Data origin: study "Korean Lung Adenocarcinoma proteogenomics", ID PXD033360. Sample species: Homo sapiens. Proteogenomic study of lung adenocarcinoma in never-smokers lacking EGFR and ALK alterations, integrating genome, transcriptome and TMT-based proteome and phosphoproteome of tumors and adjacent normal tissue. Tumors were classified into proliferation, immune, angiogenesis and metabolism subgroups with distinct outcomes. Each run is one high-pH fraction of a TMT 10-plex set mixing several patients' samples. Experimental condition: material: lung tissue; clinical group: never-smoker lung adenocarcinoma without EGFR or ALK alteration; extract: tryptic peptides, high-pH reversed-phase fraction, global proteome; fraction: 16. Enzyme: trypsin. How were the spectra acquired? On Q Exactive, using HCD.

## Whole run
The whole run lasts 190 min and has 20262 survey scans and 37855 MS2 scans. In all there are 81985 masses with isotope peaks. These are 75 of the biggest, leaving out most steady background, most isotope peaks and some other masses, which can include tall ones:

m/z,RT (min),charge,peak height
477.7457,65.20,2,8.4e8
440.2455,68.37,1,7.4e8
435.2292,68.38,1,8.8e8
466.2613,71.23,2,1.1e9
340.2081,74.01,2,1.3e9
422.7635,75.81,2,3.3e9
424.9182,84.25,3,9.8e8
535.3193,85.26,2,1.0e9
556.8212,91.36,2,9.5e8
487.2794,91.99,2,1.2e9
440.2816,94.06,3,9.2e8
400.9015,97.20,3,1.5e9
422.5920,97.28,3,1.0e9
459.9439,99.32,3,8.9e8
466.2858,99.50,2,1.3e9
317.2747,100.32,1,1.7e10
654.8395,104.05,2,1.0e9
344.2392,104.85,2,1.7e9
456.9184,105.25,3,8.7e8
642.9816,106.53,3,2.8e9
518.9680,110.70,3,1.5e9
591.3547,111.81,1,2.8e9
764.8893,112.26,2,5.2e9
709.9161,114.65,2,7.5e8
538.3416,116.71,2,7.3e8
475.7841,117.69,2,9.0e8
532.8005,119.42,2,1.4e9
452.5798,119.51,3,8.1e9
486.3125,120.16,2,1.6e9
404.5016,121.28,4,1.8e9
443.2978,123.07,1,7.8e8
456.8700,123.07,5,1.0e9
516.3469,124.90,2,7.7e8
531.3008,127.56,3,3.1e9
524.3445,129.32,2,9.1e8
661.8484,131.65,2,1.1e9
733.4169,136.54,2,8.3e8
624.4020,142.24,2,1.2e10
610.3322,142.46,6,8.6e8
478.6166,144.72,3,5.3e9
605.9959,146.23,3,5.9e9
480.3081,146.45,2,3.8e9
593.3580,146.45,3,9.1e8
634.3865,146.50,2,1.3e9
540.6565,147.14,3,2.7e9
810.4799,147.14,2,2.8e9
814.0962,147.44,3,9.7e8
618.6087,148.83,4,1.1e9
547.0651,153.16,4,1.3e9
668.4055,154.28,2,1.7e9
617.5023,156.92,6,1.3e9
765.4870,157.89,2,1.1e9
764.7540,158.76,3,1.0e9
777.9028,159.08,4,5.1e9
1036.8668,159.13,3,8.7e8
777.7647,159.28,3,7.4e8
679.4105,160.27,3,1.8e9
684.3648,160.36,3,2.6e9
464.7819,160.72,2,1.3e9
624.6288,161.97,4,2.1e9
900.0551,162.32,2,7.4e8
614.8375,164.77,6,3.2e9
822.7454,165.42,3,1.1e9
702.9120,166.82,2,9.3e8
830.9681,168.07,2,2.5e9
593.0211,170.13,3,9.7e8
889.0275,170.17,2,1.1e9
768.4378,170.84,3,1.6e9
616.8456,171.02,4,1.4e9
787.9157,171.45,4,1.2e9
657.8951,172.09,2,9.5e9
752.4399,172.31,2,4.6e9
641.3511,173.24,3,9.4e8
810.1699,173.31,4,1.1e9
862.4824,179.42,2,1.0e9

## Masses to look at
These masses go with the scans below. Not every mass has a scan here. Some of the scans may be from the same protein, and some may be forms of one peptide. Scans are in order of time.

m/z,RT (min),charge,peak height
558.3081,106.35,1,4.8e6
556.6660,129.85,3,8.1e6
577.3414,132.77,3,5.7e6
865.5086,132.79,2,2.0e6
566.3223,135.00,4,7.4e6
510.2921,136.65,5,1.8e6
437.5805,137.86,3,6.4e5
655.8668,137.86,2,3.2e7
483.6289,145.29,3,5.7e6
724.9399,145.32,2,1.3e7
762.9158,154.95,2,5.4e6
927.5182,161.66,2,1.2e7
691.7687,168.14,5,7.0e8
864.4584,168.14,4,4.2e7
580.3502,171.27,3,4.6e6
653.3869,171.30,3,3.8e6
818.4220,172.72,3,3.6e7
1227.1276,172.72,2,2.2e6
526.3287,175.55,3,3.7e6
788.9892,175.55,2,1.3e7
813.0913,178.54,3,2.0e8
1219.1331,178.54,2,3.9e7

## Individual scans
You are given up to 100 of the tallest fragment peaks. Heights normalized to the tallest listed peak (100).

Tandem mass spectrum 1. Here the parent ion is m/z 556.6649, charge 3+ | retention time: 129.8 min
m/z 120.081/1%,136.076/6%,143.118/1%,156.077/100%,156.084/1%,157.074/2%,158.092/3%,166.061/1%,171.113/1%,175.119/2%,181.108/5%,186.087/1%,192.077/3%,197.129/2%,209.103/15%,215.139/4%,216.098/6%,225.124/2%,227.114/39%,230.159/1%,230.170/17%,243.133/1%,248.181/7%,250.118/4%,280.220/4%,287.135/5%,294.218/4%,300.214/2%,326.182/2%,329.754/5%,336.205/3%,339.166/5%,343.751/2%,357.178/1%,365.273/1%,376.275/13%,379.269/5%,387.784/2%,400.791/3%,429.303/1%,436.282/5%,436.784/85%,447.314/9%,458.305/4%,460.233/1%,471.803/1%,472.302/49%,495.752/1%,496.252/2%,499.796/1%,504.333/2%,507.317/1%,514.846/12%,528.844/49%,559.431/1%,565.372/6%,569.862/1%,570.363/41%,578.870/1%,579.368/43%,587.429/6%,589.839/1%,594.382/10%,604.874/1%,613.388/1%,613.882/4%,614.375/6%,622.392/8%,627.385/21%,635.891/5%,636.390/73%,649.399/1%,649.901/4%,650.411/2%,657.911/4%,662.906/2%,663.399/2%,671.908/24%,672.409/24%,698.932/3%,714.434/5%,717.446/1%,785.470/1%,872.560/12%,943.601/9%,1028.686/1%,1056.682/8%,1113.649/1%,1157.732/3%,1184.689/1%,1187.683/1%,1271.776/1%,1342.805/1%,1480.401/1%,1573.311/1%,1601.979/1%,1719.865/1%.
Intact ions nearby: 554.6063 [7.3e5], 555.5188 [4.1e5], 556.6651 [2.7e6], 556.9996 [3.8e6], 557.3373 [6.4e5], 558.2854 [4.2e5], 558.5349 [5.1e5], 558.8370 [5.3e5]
Best hit: [TMT6plex]-K[TMT6plex]VADALTNAVAH (0.99)
Source protein: Hemoglobin subunit alpha (HBA1, P69905) (or a close relative)
Marked peaks:
int. VA-CO	143.118
y(1)	156.077
int. NA-CO	158.092
int. VA	171.113
int. NA	186.087
int. LT-H2O	197.129
y(2)-H2O	209.103
int. LT	215.139
int. TN	216.098
y(2)	227.114
cleaved tag	230.170
int. TNA	287.135
b(1) 2+	294.218
y(3)	326.182
b(2) 2+	343.751
int. VADA	357.178
b(3) 2+	379.269
b(4) 2+	436.784
b(5) 2+	472.302
b(6) 2+	528.844
a(1)	559.431
b(7)-H2O 2+	570.363
b(7) 2+	579.368
b(1)	587.429
b(8)-H2O 2+	627.385
b(8) 2+	636.390
b(9)-H2O 2+	662.906
b(9)-NH3 2+	663.399
b(9) 2+	671.908
b(9) 2+ 13C	672.409
b(4)	872.560
b(5)	943.601
a(6)	1028.686
b(6)	1056.682
b(7)	1157.732
b(8)	1271.776
b(9)	1342.805

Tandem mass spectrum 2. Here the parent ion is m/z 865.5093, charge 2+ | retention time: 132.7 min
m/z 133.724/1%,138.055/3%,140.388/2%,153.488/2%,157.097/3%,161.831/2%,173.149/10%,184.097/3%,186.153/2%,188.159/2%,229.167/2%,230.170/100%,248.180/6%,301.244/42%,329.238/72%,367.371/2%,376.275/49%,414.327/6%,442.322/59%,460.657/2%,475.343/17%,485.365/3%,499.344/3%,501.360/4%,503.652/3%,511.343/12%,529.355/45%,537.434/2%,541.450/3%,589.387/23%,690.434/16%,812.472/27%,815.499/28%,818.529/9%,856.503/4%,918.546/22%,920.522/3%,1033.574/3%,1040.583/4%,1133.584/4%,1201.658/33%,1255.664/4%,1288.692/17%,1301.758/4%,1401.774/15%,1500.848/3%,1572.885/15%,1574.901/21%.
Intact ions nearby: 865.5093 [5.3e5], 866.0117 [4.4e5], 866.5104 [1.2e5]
Best hit: [TMT6plex]-VLSPADK[Succinyl]TNVK[TMT6plex] (0.90)
Source protein: Hemoglobin subunit alpha (HBA1, P69905) (or a close relative)
Marked peaks:
cleaved tag	230.170
a(1)	301.244
b(1)	329.238
y(1)	376.275
a(2)	414.327
b(2)	442.322
y(2)	475.343
a(3)	501.360
b(3)-H2O	511.343
b(3)	529.355
y(3)	589.387
y(4)	690.434
b(6)	812.472
prec-H2O 2+	856.503
y(5)	918.546
y(6)	1033.574
b(7)	1040.583
y(8)	1201.658
b(9)	1255.664
y(9)	1288.692
y(10)	1401.774

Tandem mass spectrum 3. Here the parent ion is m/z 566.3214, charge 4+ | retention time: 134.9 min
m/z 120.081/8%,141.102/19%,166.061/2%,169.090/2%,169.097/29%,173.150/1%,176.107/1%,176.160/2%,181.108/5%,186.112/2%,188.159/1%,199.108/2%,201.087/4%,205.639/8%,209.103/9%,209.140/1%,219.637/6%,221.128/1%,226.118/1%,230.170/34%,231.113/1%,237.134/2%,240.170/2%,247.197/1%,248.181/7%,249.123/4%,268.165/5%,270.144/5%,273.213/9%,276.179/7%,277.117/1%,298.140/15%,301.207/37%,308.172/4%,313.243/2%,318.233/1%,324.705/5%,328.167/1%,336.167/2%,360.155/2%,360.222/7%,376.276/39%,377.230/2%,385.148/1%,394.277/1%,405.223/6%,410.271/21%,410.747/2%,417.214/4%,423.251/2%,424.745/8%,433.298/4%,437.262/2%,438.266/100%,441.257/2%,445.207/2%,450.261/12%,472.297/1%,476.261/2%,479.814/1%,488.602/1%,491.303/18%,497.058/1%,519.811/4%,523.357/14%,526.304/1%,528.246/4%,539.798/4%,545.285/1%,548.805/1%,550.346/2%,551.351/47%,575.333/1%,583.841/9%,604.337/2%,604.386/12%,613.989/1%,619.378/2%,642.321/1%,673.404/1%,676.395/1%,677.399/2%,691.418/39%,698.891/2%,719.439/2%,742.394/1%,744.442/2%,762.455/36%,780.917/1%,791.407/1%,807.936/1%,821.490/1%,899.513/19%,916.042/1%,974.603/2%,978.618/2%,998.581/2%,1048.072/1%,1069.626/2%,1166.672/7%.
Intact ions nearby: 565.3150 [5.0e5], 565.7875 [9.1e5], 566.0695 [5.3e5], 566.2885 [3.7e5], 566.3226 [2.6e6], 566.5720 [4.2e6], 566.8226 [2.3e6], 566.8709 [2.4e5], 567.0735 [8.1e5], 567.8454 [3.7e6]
Best hit: [TMT6plex]-AHLPAEFTPAVHASLDK[TMT6plex] (0.99)
Source protein: Hemoglobin subunit alpha (HBA1, P69905) (or a close relative)
Marked peaks:
F immonium	120.081
int. PA-CO	141.102
int. PA	169.097
int. HA-CO	181.108
int. TP	199.108
int. AE	201.087
int. HA	209.103
int. VH-CO	209.140
b(2) 2+	219.637
int. FT-CO	221.128
cleaved tag	230.170
int. FT-H2O	231.113
int. VH	237.134
int. FT	249.123
int. PAV	268.165
int. TPA	270.144
a(1)	273.213
b(3) 2+	276.179
int. EF	277.117
int. PAE	298.140
b(1)	301.207
int. AVH	308.172
b(4) 2+	324.705
b(5) 2+	360.222
y(1)	376.276
int. PAVH	405.223
a(2)	410.271
int. FTPA	417.214
b(6) 2+	424.745
b(2)	438.266
y(6)-H2O 2+	441.257
int. PAEF	445.207
y(6) 2+	450.261
int. PAVHA	476.261
y(2)	491.303
a(3)	523.357
y(8)-H2O 2+	526.304
b(8)-H2O 2+	539.798
b(8) 2+	548.805
b(3)	551.351
y(9) 2+	583.841
y(3)	604.386
y(4)-H2O	673.404
y(4)	691.418
y(11)-H2O 2+	698.891
b(5)	719.439
y(5)-H2O	744.442
y(5)	762.455
y(13) 2+	807.936
y(6)	899.513
y(7)	998.581
y(8)	1069.626
y(9)	1166.672

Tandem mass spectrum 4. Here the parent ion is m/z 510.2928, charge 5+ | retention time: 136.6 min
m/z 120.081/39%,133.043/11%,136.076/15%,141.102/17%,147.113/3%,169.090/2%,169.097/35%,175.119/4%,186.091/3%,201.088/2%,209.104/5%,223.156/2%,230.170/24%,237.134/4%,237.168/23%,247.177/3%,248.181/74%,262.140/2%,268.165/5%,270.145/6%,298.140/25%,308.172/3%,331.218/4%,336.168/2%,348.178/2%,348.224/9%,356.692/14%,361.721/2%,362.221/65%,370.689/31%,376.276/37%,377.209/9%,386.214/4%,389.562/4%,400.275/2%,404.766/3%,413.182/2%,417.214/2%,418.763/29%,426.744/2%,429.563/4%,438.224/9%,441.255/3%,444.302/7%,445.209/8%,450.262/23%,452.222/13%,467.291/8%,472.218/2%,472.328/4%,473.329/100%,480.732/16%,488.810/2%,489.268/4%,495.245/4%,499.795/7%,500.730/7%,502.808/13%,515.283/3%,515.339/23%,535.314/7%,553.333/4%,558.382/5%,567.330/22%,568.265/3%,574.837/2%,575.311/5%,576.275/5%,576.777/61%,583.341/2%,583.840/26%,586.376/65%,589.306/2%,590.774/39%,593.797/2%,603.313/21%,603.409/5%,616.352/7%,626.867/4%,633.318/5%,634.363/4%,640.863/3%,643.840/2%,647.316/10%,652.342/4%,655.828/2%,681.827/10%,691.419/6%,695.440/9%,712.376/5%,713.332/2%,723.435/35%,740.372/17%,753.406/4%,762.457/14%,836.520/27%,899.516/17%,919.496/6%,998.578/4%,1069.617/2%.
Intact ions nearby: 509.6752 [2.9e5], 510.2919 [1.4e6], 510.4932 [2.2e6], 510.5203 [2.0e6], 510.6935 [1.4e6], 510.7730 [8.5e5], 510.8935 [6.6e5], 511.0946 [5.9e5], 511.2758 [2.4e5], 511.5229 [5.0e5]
Compared with scan 3, this peptide measures about 285.17 Da heavier. The peaks in common include scan 3's y(1), y(4), y(5), y(6), y(6) 2+, y(7), y(8) and y(9) 2+. Shifted by that mass, divided by the ion's charge: that scan's b(1) to 586.376 (b(4) here), b(2) to 723.435 (b(5) here), b(2) 2+ to 362.221 (b(5) 2+ here), b(3) to 836.520 (b(6) here), b(3) 2+ to 418.763 (b(6) 2+ here).
Best hit: [TMT6plex]-TLAAHLPAEFTPAVHASLDK[TMT6plex] (0.99)
Source protein: Hemoglobin subunit alpha (HBA1, P69905) (or a close relative)
Marked peaks:
F immonium	120.081
cleaved tag	230.170
int. PAV	268.165
int. TPA	270.145
int. PAE	298.140
int. AVH	308.172
b(1)	331.218
b(5) 2+	362.221
y(1)	376.276
y(9) 3+	389.562
int. FTPA	417.214
b(6) 2+	418.763
y(6)-H2O 2+	441.255
b(2)	444.302
int. PAEF	445.209
y(6) 2+	450.262
b(7) 2+	467.291
y(7) 2+	499.795
b(8) 2+	502.808
y(12) 3+	515.283
b(3)	515.339
y(8) 2+	535.314
a(4)	558.382
b(9) 2+	567.330
y(9)-H2O 2+	574.837
y(9) 2+	583.840
b(4)	586.376
y(10) 2+	634.363
b(10) 2+	640.863
y(4)	691.419
a(5)	695.440
b(5)	723.435
y(5)	762.457
b(6)	836.520
y(6)	899.516
y(7)	998.578
y(8)	1069.617

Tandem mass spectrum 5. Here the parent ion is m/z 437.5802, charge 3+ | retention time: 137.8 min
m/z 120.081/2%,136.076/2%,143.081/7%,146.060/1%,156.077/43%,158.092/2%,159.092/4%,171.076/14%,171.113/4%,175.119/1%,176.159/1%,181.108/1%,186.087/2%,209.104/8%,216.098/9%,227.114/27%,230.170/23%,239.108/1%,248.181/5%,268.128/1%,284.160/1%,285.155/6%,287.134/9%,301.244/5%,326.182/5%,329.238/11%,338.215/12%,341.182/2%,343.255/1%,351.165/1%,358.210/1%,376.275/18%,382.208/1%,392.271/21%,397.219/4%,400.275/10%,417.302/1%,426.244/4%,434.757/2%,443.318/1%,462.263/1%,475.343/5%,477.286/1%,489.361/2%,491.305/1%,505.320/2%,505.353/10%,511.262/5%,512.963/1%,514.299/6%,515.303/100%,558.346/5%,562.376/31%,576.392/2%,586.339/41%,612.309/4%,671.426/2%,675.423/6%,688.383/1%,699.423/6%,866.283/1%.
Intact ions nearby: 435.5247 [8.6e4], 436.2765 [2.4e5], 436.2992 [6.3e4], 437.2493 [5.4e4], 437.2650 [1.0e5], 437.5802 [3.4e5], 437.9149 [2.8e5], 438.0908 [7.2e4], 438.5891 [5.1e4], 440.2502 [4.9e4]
Against scan 1, this peptide measures about 357.25 Da lighter. Shared peaks include that scan's y(1), y(2) and y(3). Moved by the same mass: scan 1's b(4) to 515.303 (b(3) here), b(5) to 586.339 (b(4) here), b(6) to 699.423 (b(5) here).
Best hit: [TMT6plex]-VADALTNAVAH (0.99)
Source protein: Hemoglobin subunit alpha (HBA1, P69905) (or a close relative)
Marked peaks:
y(1)	156.077
int. NA-CO	158.092
int. AV	171.113
int. NA	186.087
y(2)-H2O	209.104
int. TN	216.098
y(2)	227.114
cleaved tag	230.170
int. NAV	285.155
int. TNA	287.134
a(1)	301.244
y(3)	326.182
b(1)	329.238
y(4)	397.219
b(2)	400.275
y(5)	511.262
b(3)	515.303
a(4)	558.346
b(4)	586.339
y(6)	612.309
a(5)	671.426
b(5)	699.423

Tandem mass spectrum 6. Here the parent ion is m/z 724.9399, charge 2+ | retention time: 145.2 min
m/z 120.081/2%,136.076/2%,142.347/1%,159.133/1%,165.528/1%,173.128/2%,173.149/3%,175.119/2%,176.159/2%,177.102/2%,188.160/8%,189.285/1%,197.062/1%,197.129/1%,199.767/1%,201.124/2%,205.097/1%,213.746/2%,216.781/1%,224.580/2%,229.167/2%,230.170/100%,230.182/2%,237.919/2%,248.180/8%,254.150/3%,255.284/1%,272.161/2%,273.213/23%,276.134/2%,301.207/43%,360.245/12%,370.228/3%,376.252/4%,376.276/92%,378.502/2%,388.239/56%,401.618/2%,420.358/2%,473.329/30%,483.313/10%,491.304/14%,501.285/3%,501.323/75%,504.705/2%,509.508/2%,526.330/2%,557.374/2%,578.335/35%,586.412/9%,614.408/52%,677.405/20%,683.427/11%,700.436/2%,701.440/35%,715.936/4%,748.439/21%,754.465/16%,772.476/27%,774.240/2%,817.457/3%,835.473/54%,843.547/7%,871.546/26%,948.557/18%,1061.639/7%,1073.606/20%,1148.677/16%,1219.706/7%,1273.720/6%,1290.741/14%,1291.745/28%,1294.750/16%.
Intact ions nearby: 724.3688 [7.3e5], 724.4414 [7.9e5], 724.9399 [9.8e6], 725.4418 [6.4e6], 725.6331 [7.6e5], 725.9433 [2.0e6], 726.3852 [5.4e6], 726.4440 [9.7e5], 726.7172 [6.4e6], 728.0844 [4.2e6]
Best hit: [TMT6plex]-ASLISAVSDK[TMT6plex] (0.99)
Source protein: Tumor susceptibility gene 101 protein (TSG101, Q99816)
Marked peaks:
int. SL-CO	173.128
int. SL	201.124
cleaved tag	230.170
int. ISA-H2O	254.150
int. ISA	272.161
a(1)	273.213
b(1)	301.207
a(2)	360.245
b(2)-H2O	370.228
y(1)	376.276
b(2)	388.239
a(3)	473.329
b(3)-H2O	483.313
y(2)	491.304
b(3)	501.323
y(3)	578.335
a(4)	586.412
b(4)	614.408
y(4)	677.405
b(5)-H2O	683.427
b(5)	701.440
prec-H2O 2+	715.936
y(5)	748.439
b(6)-H2O	754.465
b(6)	772.476
y(6)-H2O	817.457
y(6)	835.473
a(7)	843.547
b(7)	871.546
y(7)	948.557
y(8)	1061.639
b(9)	1073.606
y(9)	1148.677

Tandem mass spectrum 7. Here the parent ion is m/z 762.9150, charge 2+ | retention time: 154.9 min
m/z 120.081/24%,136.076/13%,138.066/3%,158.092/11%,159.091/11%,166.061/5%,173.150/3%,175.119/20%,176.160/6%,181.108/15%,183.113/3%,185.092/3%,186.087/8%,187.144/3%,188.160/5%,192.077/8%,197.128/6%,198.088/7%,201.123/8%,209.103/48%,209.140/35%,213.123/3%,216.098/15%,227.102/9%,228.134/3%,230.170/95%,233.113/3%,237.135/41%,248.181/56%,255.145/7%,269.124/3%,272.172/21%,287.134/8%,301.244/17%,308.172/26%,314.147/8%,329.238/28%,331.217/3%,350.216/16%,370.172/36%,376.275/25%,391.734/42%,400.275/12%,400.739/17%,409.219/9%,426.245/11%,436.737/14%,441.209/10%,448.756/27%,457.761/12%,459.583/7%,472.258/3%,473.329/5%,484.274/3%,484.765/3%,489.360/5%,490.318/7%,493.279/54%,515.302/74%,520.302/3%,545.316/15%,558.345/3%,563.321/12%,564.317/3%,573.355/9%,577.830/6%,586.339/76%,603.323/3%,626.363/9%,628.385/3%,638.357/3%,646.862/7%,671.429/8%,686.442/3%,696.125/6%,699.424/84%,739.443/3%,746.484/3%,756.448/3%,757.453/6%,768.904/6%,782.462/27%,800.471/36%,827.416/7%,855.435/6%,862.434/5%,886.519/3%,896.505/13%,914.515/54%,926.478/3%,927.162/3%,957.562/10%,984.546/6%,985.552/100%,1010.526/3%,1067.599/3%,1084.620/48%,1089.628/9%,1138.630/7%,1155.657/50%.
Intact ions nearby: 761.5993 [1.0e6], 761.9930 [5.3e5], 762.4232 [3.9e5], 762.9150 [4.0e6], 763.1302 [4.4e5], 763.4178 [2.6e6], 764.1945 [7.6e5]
Relative to scan 5, the neutral mass is about 214.10 Da heavier. The peaks in common include that scan's b(1), b(2), b(3), b(4) and b(5). Moved by the same mass: scan 5's y(1) to 370.172 (y(3) here), y(2) to 441.209 (y(4) here).
Best hit: [TMT6plex]-VADALTNAVAHVD (0.99)
Source protein: Hemoglobin subunit alpha (HBA1, P69905) (or a close relative)
Marked peaks:
int. NA-CO	158.092
int. AH-CO	181.108
int. NA	186.087
int. TN-H2O	198.088
int. AH	209.103
int. HV-CO	209.140
int. TN	216.098
cleaved tag	230.170
y(2)	233.113
int. HV	237.135
int. TNA-H2O	269.124
int. TNA	287.134
a(1)	301.244
int. VAH	308.172
b(1)	329.238
y(3)	370.172
b(2)	400.275
y(4)	441.209
b(3)	515.302
a(4)	558.345
b(4)	586.339
b(11) 2+	646.862
a(5)	671.429
b(5)	699.424
b(6)-H2O	782.462
b(6)	800.471
a(7)	886.519
b(7)-H2O	896.505
b(7)	914.515
a(8)	957.562
b(8)	985.552
y(10)	1010.526
b(9)-NH3	1067.599
b(9)	1084.620
b(10)-NH3	1138.630
b(10)	1155.657

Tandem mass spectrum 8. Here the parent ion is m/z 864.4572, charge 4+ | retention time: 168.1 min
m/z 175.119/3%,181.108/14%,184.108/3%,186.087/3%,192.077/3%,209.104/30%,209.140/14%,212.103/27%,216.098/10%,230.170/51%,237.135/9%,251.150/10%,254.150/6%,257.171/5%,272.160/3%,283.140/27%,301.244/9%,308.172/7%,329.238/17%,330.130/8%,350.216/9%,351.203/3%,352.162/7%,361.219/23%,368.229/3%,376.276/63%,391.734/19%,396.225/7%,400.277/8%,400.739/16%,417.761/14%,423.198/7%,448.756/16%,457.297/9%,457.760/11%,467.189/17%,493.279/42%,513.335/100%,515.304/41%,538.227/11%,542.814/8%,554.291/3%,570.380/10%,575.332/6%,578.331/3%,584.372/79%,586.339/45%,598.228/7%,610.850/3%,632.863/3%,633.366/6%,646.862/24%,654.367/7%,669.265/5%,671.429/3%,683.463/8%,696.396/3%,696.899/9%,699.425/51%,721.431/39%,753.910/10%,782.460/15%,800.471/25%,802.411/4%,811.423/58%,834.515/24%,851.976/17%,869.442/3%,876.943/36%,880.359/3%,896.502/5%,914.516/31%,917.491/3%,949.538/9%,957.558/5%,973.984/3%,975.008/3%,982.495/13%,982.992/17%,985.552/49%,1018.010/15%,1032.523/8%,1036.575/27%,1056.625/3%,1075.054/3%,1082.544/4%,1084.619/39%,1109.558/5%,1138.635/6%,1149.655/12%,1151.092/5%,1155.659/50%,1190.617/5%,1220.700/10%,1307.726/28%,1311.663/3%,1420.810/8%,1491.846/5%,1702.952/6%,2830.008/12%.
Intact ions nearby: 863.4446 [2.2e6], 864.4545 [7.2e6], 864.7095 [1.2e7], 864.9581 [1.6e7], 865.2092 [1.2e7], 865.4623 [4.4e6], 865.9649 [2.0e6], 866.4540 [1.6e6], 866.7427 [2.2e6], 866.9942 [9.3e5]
Against scan 7, the neutral mass is about 1929.98 Da heavier. The peaks in common include that scan's b(4), b(5), b(6), b(7), b(8), b(9), b(10) and b(11) 2+.
Best hit: [TMT6plex]-VADALTNAVAHVDDMPNALSALSDLHAHK[TMT6plex] (0.99)
Source protein: Hemoglobin subunit alpha (HBA1, P69905) (or a close relative)
Marked peaks:
int. AH-CO	181.108
int. PN-CO	184.108
int. NA	186.087
int. AH	209.104
int. HV-CO	209.140
int. PN	212.103
int. TN	216.098
cleaved tag	230.170
int. HV	237.135
int. LH	251.150
int. ALS-H2O	254.150
y(2) 2+	257.171
int. ALS	272.160
int. PNA	283.140
a(1)	301.244
int. VAH	308.172
b(1)	329.238
int. VDD	330.130
int. HVD	352.162
y(4) 2+	361.219
y(1)	376.276
int. PNAL	396.225
b(2)	400.277
y(5) 2+	417.761
int. AHVD	423.198
int. HVDD	467.189
y(2)	513.335
b(3)	515.304
int. PNALSA	554.291
y(8) 2+	575.332
y(3)	584.372
b(4)	586.339
y(9) 2+	610.850
b(11) 2+	646.862
y(10) 2+	654.367
a(5)	671.429
b(12) 2+	696.396
b(5)	699.425
y(4)	721.431
b(13) 2+	753.910
b(6)-H2O	782.460
b(6)	800.471
b(14)-H2O 2+	802.411
b(14) 2+	811.423
y(5)	834.515
y(14) 2+	851.976
b(15) 2+	876.943
b(7)-H2O	896.502
b(7)	914.516
y(15) 2+	917.491
y(6)	949.538
a(8)	957.558
b(17)-NH3 2+	973.984
y(16) 2+	975.008
b(17) 2+	982.495
b(17) 2+ 13C	982.992
b(8)	985.552
b(18) 2+	1018.010
y(17) 2+	1032.523
y(7)	1036.575
a(9)	1056.625
b(9)	1084.619
b(20)-NH3 2+	1109.558
b(10)-NH3	1138.635
y(8)	1149.655
b(10)	1155.659
y(9)	1220.700
y(10)	1307.726
y(11)	1420.810
y(12)	1491.846
y(14)	1702.952

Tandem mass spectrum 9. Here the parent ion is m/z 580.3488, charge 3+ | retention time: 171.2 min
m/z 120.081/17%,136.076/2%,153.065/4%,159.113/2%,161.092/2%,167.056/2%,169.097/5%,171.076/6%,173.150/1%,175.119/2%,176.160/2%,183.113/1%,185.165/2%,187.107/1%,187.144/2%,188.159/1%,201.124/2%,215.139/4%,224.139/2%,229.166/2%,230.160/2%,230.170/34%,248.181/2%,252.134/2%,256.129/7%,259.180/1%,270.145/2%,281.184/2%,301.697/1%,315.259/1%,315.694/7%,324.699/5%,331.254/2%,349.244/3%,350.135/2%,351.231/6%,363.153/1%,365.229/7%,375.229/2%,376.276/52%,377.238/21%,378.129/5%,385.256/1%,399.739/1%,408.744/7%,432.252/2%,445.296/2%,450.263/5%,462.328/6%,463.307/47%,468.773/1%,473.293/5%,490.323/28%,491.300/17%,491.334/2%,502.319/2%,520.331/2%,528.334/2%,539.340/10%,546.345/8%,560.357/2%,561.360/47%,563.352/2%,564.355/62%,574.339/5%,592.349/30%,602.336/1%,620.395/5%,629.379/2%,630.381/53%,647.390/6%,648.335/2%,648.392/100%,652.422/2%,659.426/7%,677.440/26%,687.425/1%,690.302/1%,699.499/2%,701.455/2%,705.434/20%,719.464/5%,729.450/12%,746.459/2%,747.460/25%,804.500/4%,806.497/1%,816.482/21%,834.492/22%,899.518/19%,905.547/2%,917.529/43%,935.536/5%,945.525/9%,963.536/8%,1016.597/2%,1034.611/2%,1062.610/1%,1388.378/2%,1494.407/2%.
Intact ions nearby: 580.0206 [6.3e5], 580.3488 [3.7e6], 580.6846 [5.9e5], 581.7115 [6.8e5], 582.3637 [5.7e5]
Best hit: [TMT6plex]-FLASVSTVLT[Formyl]SK[TMT6plex] (0.35); else [TMT6plex]-FLASVSTVLTS[Formyl]K[TMT6plex] (0.10); else [TMT6plex]-FLASVST[Formyl]VLTSK[TMT6plex] (0.05)
Source protein: Hemoglobin subunit alpha (HBA1, P69905) (or a close relative), if the peptide is right
Marked peaks for the first candidate:
F immonium	120.081
int. SV-CO	159.113
int. SV-H2O	169.097
int. TV-H2O	183.113
int. SV	187.107
int. TV	201.124
cleaved tag	230.170
a(1)	349.244
y(1)	376.276
b(1)	377.238
y(2)-H2O	445.296
a(2)	462.328
y(2)	463.307
b(2)	490.323
b(3)	561.360
y(3)-H2O	574.339
y(3)	592.349
a(4)	620.395
b(4)-H2O	630.381
b(4)	648.392
y(4)-H2O	687.425
y(4)	705.434
a(5)	719.464
b(5)-H2O	729.450
b(5)	747.460
y(5)	804.500
a(6)	806.497
b(6)-H2O	816.482
b(6)	834.492
y(6)	905.547
b(7)-H2O	917.529
b(7)	935.536
b(8)-H2O	1016.597
b(8)	1034.611

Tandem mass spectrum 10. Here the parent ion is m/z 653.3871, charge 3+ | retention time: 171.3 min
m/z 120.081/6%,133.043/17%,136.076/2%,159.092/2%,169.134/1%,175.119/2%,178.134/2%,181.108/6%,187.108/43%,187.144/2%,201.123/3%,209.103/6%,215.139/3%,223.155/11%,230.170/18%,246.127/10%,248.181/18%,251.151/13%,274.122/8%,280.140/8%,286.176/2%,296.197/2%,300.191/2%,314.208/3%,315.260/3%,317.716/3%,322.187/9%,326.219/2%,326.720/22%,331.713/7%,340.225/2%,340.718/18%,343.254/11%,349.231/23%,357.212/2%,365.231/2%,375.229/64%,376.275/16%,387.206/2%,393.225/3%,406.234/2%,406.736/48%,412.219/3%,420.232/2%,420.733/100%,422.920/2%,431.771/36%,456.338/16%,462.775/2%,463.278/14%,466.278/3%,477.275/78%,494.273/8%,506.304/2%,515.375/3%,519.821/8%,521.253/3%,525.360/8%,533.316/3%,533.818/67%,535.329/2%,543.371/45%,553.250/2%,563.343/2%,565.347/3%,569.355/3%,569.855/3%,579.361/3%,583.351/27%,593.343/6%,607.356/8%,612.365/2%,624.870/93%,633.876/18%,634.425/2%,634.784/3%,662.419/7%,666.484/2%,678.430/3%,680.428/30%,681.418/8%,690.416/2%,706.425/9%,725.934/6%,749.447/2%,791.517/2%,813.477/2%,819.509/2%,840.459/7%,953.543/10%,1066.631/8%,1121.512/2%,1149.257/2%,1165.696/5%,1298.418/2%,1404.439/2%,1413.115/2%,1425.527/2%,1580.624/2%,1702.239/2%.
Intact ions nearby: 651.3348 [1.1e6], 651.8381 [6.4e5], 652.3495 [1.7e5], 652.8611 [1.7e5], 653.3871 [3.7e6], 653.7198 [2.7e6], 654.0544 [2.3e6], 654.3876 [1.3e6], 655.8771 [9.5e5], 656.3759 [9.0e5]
Best hit: [TMT6plex]-LLSHC[Carbamidomethyl]LLVTLAAHLPA (0.99)
Source protein: Hemoglobin subunit alpha (HBA1, P69905) (or a close relative)
Marked peaks:
C(cam) immonium	133.043
int. AH-CO	181.108
y(2)	187.108
int. TL-CO	187.144
int. LS	201.123
int. AH	209.103
int. TL	215.139
int. HL-CO	223.155
cleaved tag	230.170
int. C[Carbamidomethyl]L-CO	246.127
int. HL	251.151
int. C[Carbamidomethyl]L	274.122
int. AAH	280.140
int. TLA	286.176
int. LVT-H2O	296.197
y(3)	300.191
int. LVT	314.208
a(1)	315.260
int. AHL	322.187
b(4)-H2O 2+	331.713
b(4) 2+	340.718
b(1)	343.254
int. TLAA	357.212
int. C[Carbamidomethyl]LL	387.206
int. LAAH	393.225
b(5) 2+	420.733
b(2)	456.338
b(6) 2+	477.275
a(3)	515.375
b(3)-H2O	525.360
b(7) 2+	533.818
b(3)	543.371
b(8) 2+	583.351
b(9)-H2O 2+	624.870
b(9) 2+	633.876
b(4)-H2O	662.419
b(4)	680.428
b(10)-H2O 2+	681.418
b(10) 2+	690.416
b(11) 2+	725.934
b(5)	840.459
b(6)	953.543
b(7)	1066.631
b(8)	1165.696

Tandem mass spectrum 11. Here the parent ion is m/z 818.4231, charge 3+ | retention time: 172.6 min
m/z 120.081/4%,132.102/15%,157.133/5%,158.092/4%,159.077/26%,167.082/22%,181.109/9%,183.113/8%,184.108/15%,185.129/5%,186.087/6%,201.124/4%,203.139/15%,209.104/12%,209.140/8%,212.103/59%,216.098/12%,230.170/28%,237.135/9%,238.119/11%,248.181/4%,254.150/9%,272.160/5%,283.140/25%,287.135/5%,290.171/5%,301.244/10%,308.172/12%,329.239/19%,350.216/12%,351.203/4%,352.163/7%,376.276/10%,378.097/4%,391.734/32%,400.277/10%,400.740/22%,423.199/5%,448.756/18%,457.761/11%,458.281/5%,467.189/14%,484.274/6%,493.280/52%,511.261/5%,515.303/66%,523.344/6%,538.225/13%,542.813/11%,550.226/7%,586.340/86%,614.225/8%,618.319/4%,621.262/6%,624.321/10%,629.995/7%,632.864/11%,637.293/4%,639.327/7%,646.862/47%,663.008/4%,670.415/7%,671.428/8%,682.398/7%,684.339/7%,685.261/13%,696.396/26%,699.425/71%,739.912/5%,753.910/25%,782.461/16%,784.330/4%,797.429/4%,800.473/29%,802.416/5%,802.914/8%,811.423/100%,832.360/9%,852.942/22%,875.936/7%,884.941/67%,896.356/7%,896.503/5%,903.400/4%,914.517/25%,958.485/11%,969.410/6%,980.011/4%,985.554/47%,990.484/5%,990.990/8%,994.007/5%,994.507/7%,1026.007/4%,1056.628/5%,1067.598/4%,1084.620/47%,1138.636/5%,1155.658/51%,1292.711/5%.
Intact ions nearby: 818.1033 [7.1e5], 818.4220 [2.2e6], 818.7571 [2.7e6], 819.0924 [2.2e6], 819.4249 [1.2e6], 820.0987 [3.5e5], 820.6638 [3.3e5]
Relative to scan 7, this peptide measures about 928.43 Da heavier. Shared peaks include that scan's b(4), b(5), b(6), b(7), b(8), b(9), b(10) and b(11) 2+.
Best hit: [TMT6plex]-VADALTNAVAHVDDM[Oxidation]PNALSAL (0.98)
Source protein: Hemoglobin subunit alpha (HBA1, P69905) (or a close relative)
Marked peaks:
y(1)	132.102
int. NA-CO	158.092
int. SA	159.077
int. AH-CO	181.109
int. LS-H2O	183.113
int. PN-CO	184.108
y(2)-H2O	185.129
int. NA	186.087
int. LS	201.124
y(2)	203.139
int. AH	209.104
int. HV-CO	209.140
int. PN	212.103
int. TN	216.098
cleaved tag	230.170
int. HV	237.135
y(3)-H2O	272.160
int. PNA	283.140
int. TNA	287.135
y(3)	290.171
a(1)	301.244
int. VAH	308.172
b(1)	329.239
int. HVD	352.163
int. DDM[Oxidation]	378.097
b(2)	400.277
int. AHVD	423.199
int. HVDD	467.189
b(3)	515.303
b(4)	586.340
b(11) 2+	646.862
a(5)	671.428
b(12) 2+	696.396
b(5)	699.425
b(13) 2+	753.910
b(6)-H2O	782.461
b(6)	800.473
b(14)-H2O 2+	802.416
b(14)-NH3 2+	802.914
b(14) 2+	811.423
b(15)-H2O 2+	875.936
b(15) 2+	884.941
b(7)-H2O	896.503
b(7)	914.517
b(8)	985.554
b(17) 2+	990.484
b(17) 2+ 13C	990.990
b(18) 2+	1026.007
a(9)	1056.628
b(9)-NH3	1067.598
b(9)	1084.620
b(10)-NH3	1138.636
b(10)	1155.658
b(11)	1292.711

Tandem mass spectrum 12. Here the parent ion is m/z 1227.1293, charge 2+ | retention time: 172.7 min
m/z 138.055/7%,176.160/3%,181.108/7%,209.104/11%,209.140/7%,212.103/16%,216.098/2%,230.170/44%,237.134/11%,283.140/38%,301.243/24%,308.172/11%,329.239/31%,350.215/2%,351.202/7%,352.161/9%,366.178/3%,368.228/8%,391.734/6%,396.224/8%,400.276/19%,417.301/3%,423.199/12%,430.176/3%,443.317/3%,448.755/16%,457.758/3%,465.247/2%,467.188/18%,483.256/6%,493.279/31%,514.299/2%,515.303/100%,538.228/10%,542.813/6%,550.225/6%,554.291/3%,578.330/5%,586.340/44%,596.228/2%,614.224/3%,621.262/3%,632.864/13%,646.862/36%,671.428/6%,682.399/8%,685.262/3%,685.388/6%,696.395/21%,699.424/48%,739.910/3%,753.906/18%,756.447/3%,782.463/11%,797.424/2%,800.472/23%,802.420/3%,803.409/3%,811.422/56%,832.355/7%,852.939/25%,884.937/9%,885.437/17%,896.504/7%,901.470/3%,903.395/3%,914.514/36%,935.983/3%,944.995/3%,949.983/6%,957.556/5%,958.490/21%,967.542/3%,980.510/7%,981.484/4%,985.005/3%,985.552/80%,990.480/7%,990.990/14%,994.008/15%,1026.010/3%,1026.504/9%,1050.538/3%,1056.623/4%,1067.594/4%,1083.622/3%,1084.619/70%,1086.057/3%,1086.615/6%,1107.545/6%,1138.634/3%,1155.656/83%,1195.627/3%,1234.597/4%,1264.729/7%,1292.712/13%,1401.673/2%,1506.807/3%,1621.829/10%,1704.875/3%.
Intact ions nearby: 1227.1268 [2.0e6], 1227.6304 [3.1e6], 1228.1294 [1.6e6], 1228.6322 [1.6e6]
The same neutral mass as scan 11, in a different charge state and at about the same time. Recurring here: that scan's b(11), b(11) 2+, b(12) 2+, b(13) 2+, b(14) 2+, b(15) 2+, b(17) 2+ and b(18) 2+.
Best hit: [TMT6plex]-VADALTNAVAHVDDM[Oxidation]PNALSAL (0.99)
Source protein: Hemoglobin subunit alpha (HBA1, P69905) (or a close relative)
Marked peaks:
int. AH-CO	181.108
int. AH	209.104
int. HV-CO	209.140
int. PN	212.103
int. TN	216.098
cleaved tag	230.170
int. HV	237.134
int. PNA	283.140
a(1)	301.243
int. VAH	308.172
b(1)	329.239
int. HVD	352.161
int. PNAL	396.224
b(2)	400.276
int. AHVD	423.199
int. M[Oxidation]PNA	430.176
int. HVDD	467.188
int. PNALS	483.256
b(3)	515.303
int. PNALSA	554.291
b(4)	586.340
b(11) 2+	646.862
a(5)	671.428
y(7)	685.388
b(12) 2+	696.395
b(5)	699.424
b(13) 2+	753.906
b(6)-H2O	782.463
b(6)	800.472
b(14)-H2O 2+	802.420
b(14) 2+	811.422
b(15) 2+	884.937
b(15) 2+ 13C	885.437
b(7)-H2O	896.504
b(7)	914.514
a(8)	957.556
b(8)-H2O	967.542
b(17)-H2O 2+	981.484
b(8)	985.552
b(17) 2+	990.480
b(17) 2+ 13C	990.990
b(18) 2+	1026.010
a(9)	1056.623
b(9)-NH3	1067.594
b(9)	1084.619
b(10)-NH3	1138.634
b(10)	1155.656
b(11)	1292.712
b(13)	1506.807
b(14)	1621.829
b(15)-CH4SO	1704.875

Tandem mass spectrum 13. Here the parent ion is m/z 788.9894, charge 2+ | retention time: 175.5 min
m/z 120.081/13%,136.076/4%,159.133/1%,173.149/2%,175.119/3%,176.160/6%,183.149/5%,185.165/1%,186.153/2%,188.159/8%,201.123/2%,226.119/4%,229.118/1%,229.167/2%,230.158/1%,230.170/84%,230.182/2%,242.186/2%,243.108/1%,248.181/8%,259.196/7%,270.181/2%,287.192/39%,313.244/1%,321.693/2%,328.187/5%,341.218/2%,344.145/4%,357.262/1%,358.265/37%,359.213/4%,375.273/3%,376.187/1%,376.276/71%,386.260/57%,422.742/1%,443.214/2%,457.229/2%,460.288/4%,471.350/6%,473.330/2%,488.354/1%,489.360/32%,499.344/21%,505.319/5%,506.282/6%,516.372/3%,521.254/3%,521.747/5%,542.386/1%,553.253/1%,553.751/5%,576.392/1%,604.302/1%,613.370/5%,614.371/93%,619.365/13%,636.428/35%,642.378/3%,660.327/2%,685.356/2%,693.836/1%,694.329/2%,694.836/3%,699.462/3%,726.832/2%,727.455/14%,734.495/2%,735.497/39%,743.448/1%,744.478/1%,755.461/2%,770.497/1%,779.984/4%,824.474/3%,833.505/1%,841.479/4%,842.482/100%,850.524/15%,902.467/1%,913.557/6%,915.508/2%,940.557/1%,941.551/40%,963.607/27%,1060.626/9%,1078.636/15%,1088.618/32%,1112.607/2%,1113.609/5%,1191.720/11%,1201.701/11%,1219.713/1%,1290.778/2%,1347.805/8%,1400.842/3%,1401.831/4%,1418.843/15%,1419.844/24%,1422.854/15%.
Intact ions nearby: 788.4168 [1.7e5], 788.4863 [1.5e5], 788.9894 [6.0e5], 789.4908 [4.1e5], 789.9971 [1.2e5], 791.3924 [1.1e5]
Best hit: [TMT6plex]-GVIDLDVFLK[TMT6plex] (0.99)
Source protein: Tumor susceptibility gene 101 protein (TSG101, Q99816)
Marked peaks:
F immonium	120.081
int. ID-CO	201.123
int. ID	229.118
cleaved tag	230.170
a(1)	259.196
b(1)	287.192
int. VID	328.187
int. DLD	344.145
a(2)	358.265
y(1)	376.276
b(2)	386.260
int. DLDV	443.214
int. IDLD	457.229
a(3)	471.350
y(2)	489.360
b(3)	499.344
b(4)	614.371
y(3)	636.428
a(5)	699.462
b(5)	727.455
y(4)	735.497
prec-H2O 2+	779.984
b(6)-H2O	824.474
y(5)-NH3	833.505
b(6)	842.482
y(5)	850.524
a(7)	913.557
b(7)	941.551
y(6)	963.607
y(7)-H2O	1060.626
y(7)	1078.636
b(8)	1088.618
y(8)	1191.720
b(9)	1201.701
y(9)	1290.778

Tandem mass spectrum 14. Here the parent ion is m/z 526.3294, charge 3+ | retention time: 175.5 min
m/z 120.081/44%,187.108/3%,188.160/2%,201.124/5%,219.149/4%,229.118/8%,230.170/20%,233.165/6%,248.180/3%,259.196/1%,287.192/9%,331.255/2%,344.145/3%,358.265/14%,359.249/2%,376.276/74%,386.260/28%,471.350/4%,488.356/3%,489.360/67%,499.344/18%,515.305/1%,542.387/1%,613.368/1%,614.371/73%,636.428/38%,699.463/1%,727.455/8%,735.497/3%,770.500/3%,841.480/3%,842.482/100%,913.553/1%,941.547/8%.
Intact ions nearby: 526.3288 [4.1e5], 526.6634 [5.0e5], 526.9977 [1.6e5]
The same neutral mass as scan 13, at another charge and at about the same time. The peaks in common include that scan's b(4), b(5), b(6), b(7), y(1), y(2), y(3) and y(4).
Best hit: [TMT6plex]-GVIDLDVFLK[TMT6plex] (0.99)
Source protein: Tumor susceptibility gene 101 protein (TSG101, Q99816)
Marked peaks:
F immonium	120.081
int. ID-CO	201.124
int. ID	229.118
cleaved tag	230.170
a(1)	259.196
b(1)	287.192
int. DLD	344.145
a(2)	358.265
y(1)-NH3	359.249
y(1)	376.276
b(2)	386.260
a(3)	471.350
y(2)	489.360
b(3)	499.344
b(4)	614.371
y(3)	636.428
a(5)	699.463
b(5)	727.455
y(4)	735.497
b(6)	842.482
a(7)	913.553
b(7)	941.547

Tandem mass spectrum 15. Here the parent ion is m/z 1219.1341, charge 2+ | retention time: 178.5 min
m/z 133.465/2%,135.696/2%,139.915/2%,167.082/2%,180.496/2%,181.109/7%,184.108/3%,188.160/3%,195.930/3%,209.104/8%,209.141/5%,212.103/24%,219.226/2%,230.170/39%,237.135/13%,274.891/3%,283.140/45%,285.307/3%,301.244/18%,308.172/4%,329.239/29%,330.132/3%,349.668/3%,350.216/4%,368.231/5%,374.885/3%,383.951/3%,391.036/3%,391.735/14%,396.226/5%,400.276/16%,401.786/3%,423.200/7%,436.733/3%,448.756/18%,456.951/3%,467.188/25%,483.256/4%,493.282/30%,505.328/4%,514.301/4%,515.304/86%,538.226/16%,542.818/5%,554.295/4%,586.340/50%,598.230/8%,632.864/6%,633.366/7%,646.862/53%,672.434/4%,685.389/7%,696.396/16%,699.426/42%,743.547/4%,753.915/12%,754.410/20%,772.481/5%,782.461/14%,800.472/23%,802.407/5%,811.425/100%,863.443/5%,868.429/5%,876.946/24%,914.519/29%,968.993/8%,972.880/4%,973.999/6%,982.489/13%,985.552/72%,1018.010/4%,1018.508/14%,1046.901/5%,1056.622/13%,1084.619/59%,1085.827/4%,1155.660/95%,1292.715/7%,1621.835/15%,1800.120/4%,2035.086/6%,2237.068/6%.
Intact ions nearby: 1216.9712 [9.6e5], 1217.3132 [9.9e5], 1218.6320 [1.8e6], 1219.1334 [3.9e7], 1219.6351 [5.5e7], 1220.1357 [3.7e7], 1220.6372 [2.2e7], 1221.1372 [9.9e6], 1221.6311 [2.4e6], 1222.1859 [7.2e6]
Relative to scan 12, this peptide measures about 15.99 Da lighter. Shared peaks include scan 12's b(10), b(11), b(11) 2+, b(12) 2+, b(13) 2+, b(14), b(14) 2+ and y(7). Moved by the same mass, divided by the ion's charge: that scan's b(15) 2+ to 876.946, b(17) 2+ to 982.489, b(18) 2+ to 1018.010.
Best hit: [TMT6plex]-VADALTNAVAHVDDMPNALSAL (0.99)
Source protein: Hemoglobin subunit alpha (HBA1, P69905) (or a close relative)
Marked peaks:
int. AH-CO	181.109
int. PN-CO	184.108
int. AH	209.104
int. HV-CO	209.141
int. PN	212.103
cleaved tag	230.170
int. HV	237.135
int. PNA	283.140
a(1)	301.244
int. VAH	308.172
b(1)	329.239
int. VDD	330.132
int. PNAL	396.226
b(2)	400.276
int. AHVD	423.200
int. HVDD	467.188
int. PNALS	483.256
b(3)	515.304
int. PNALSA	554.295
b(4)	586.340
b(11) 2+	646.862
y(7)	685.389
b(12) 2+	696.396
b(5)	699.426
b(13) 2+	753.915
b(13) 2+ 13C	754.410
a(6)	772.481
b(6)-H2O	782.461
b(6)	800.472
b(14) 2+	811.425
b(15)-NH3 2+	868.429
b(15) 2+	876.946
b(7)	914.519
b(17) 2+	982.489
b(8)	985.552
b(18) 2+	1018.010
a(9)	1056.622
b(9)	1084.619
b(10)	1155.660
b(11)	1292.715
b(14)	1621.835

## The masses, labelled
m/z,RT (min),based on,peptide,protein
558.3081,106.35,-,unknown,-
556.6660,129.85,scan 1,[TMT6plex]-K[TMT6plex]VADALTNAVAH,HBA1 (or a close relative)
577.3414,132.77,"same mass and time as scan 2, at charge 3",[TMT6plex]-VLSPADK[Succinyl]TNVK[TMT6plex],HBA1 (or a close relative)
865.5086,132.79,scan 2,[TMT6plex]-VLSPADK[Succinyl]TNVK[TMT6plex],HBA1 (or a close relative)
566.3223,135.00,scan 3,[TMT6plex]-AHLPAEFTPAVHASLDK[TMT6plex],HBA1 (or a close relative)
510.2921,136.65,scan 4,[TMT6plex]-TLAAHLPAEFTPAVHASLDK[TMT6plex],HBA1 (or a close relative)
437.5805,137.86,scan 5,[TMT6plex]-VADALTNAVAH,HBA1 (or a close relative)
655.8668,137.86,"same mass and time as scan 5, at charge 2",[TMT6plex]-VADALTNAVAH,HBA1 (or a close relative)
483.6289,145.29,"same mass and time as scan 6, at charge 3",[TMT6plex]-ASLISAVSDK[TMT6plex],TSG101
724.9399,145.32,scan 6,[TMT6plex]-ASLISAVSDK[TMT6plex],TSG101
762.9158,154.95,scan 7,[TMT6plex]-VADALTNAVAHVD,HBA1 (or a close relative)
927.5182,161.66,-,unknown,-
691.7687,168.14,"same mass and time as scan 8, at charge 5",[TMT6plex]-VADALTNAVAHVDDMPNALSALSDLHAHK[TMT6plex],HBA1 (or a close relative)
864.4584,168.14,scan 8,[TMT6plex]-VADALTNAVAHVDDMPNALSALSDLHAHK[TMT6plex],HBA1 (or a close relative)
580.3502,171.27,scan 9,[TMT6plex]-FLASVSTVLT[Formyl]SK[TMT6plex] (only a guess),"HBA1 (or a close relative), if the peptide is right"
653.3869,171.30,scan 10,[TMT6plex]-LLSHC[Carbamidomethyl]LLVTLAAHLPA,HBA1 (or a close relative)
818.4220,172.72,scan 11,[TMT6plex]-VADALTNAVAHVDDM[Oxidation]PNALSAL,HBA1 (or a close relative)
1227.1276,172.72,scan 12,[TMT6plex]-VADALTNAVAHVDDM[Oxidation]PNALSAL,HBA1 (or a close relative)
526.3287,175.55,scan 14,[TMT6plex]-GVIDLDVFLK[TMT6plex],TSG101
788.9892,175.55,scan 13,[TMT6plex]-GVIDLDVFLK[TMT6plex],TSG101
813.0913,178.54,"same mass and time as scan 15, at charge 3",[TMT6plex]-VADALTNAVAHVDDMPNALSAL,HBA1 (or a close relative)
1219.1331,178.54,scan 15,[TMT6plex]-VADALTNAVAHVDDMPNALSAL,HBA1 (or a close relative)

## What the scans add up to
- Scans 1, 2, 3, 4, 5, 7, 8, 10, 11, 12 and 15: 9 peptides of Hemoglobin subunit alpha (HBA1, P69905). These scans cover residues 2-12, 62-91 and 101-128 of its 142 residues. Scan 9 may belong here too.
- Scans 6, 13 and 14: 2 peptides of Tumor susceptibility gene 101 protein (TSG101, Q99816). These scans cover residues 228-237 and 352-361 of its 390 residues.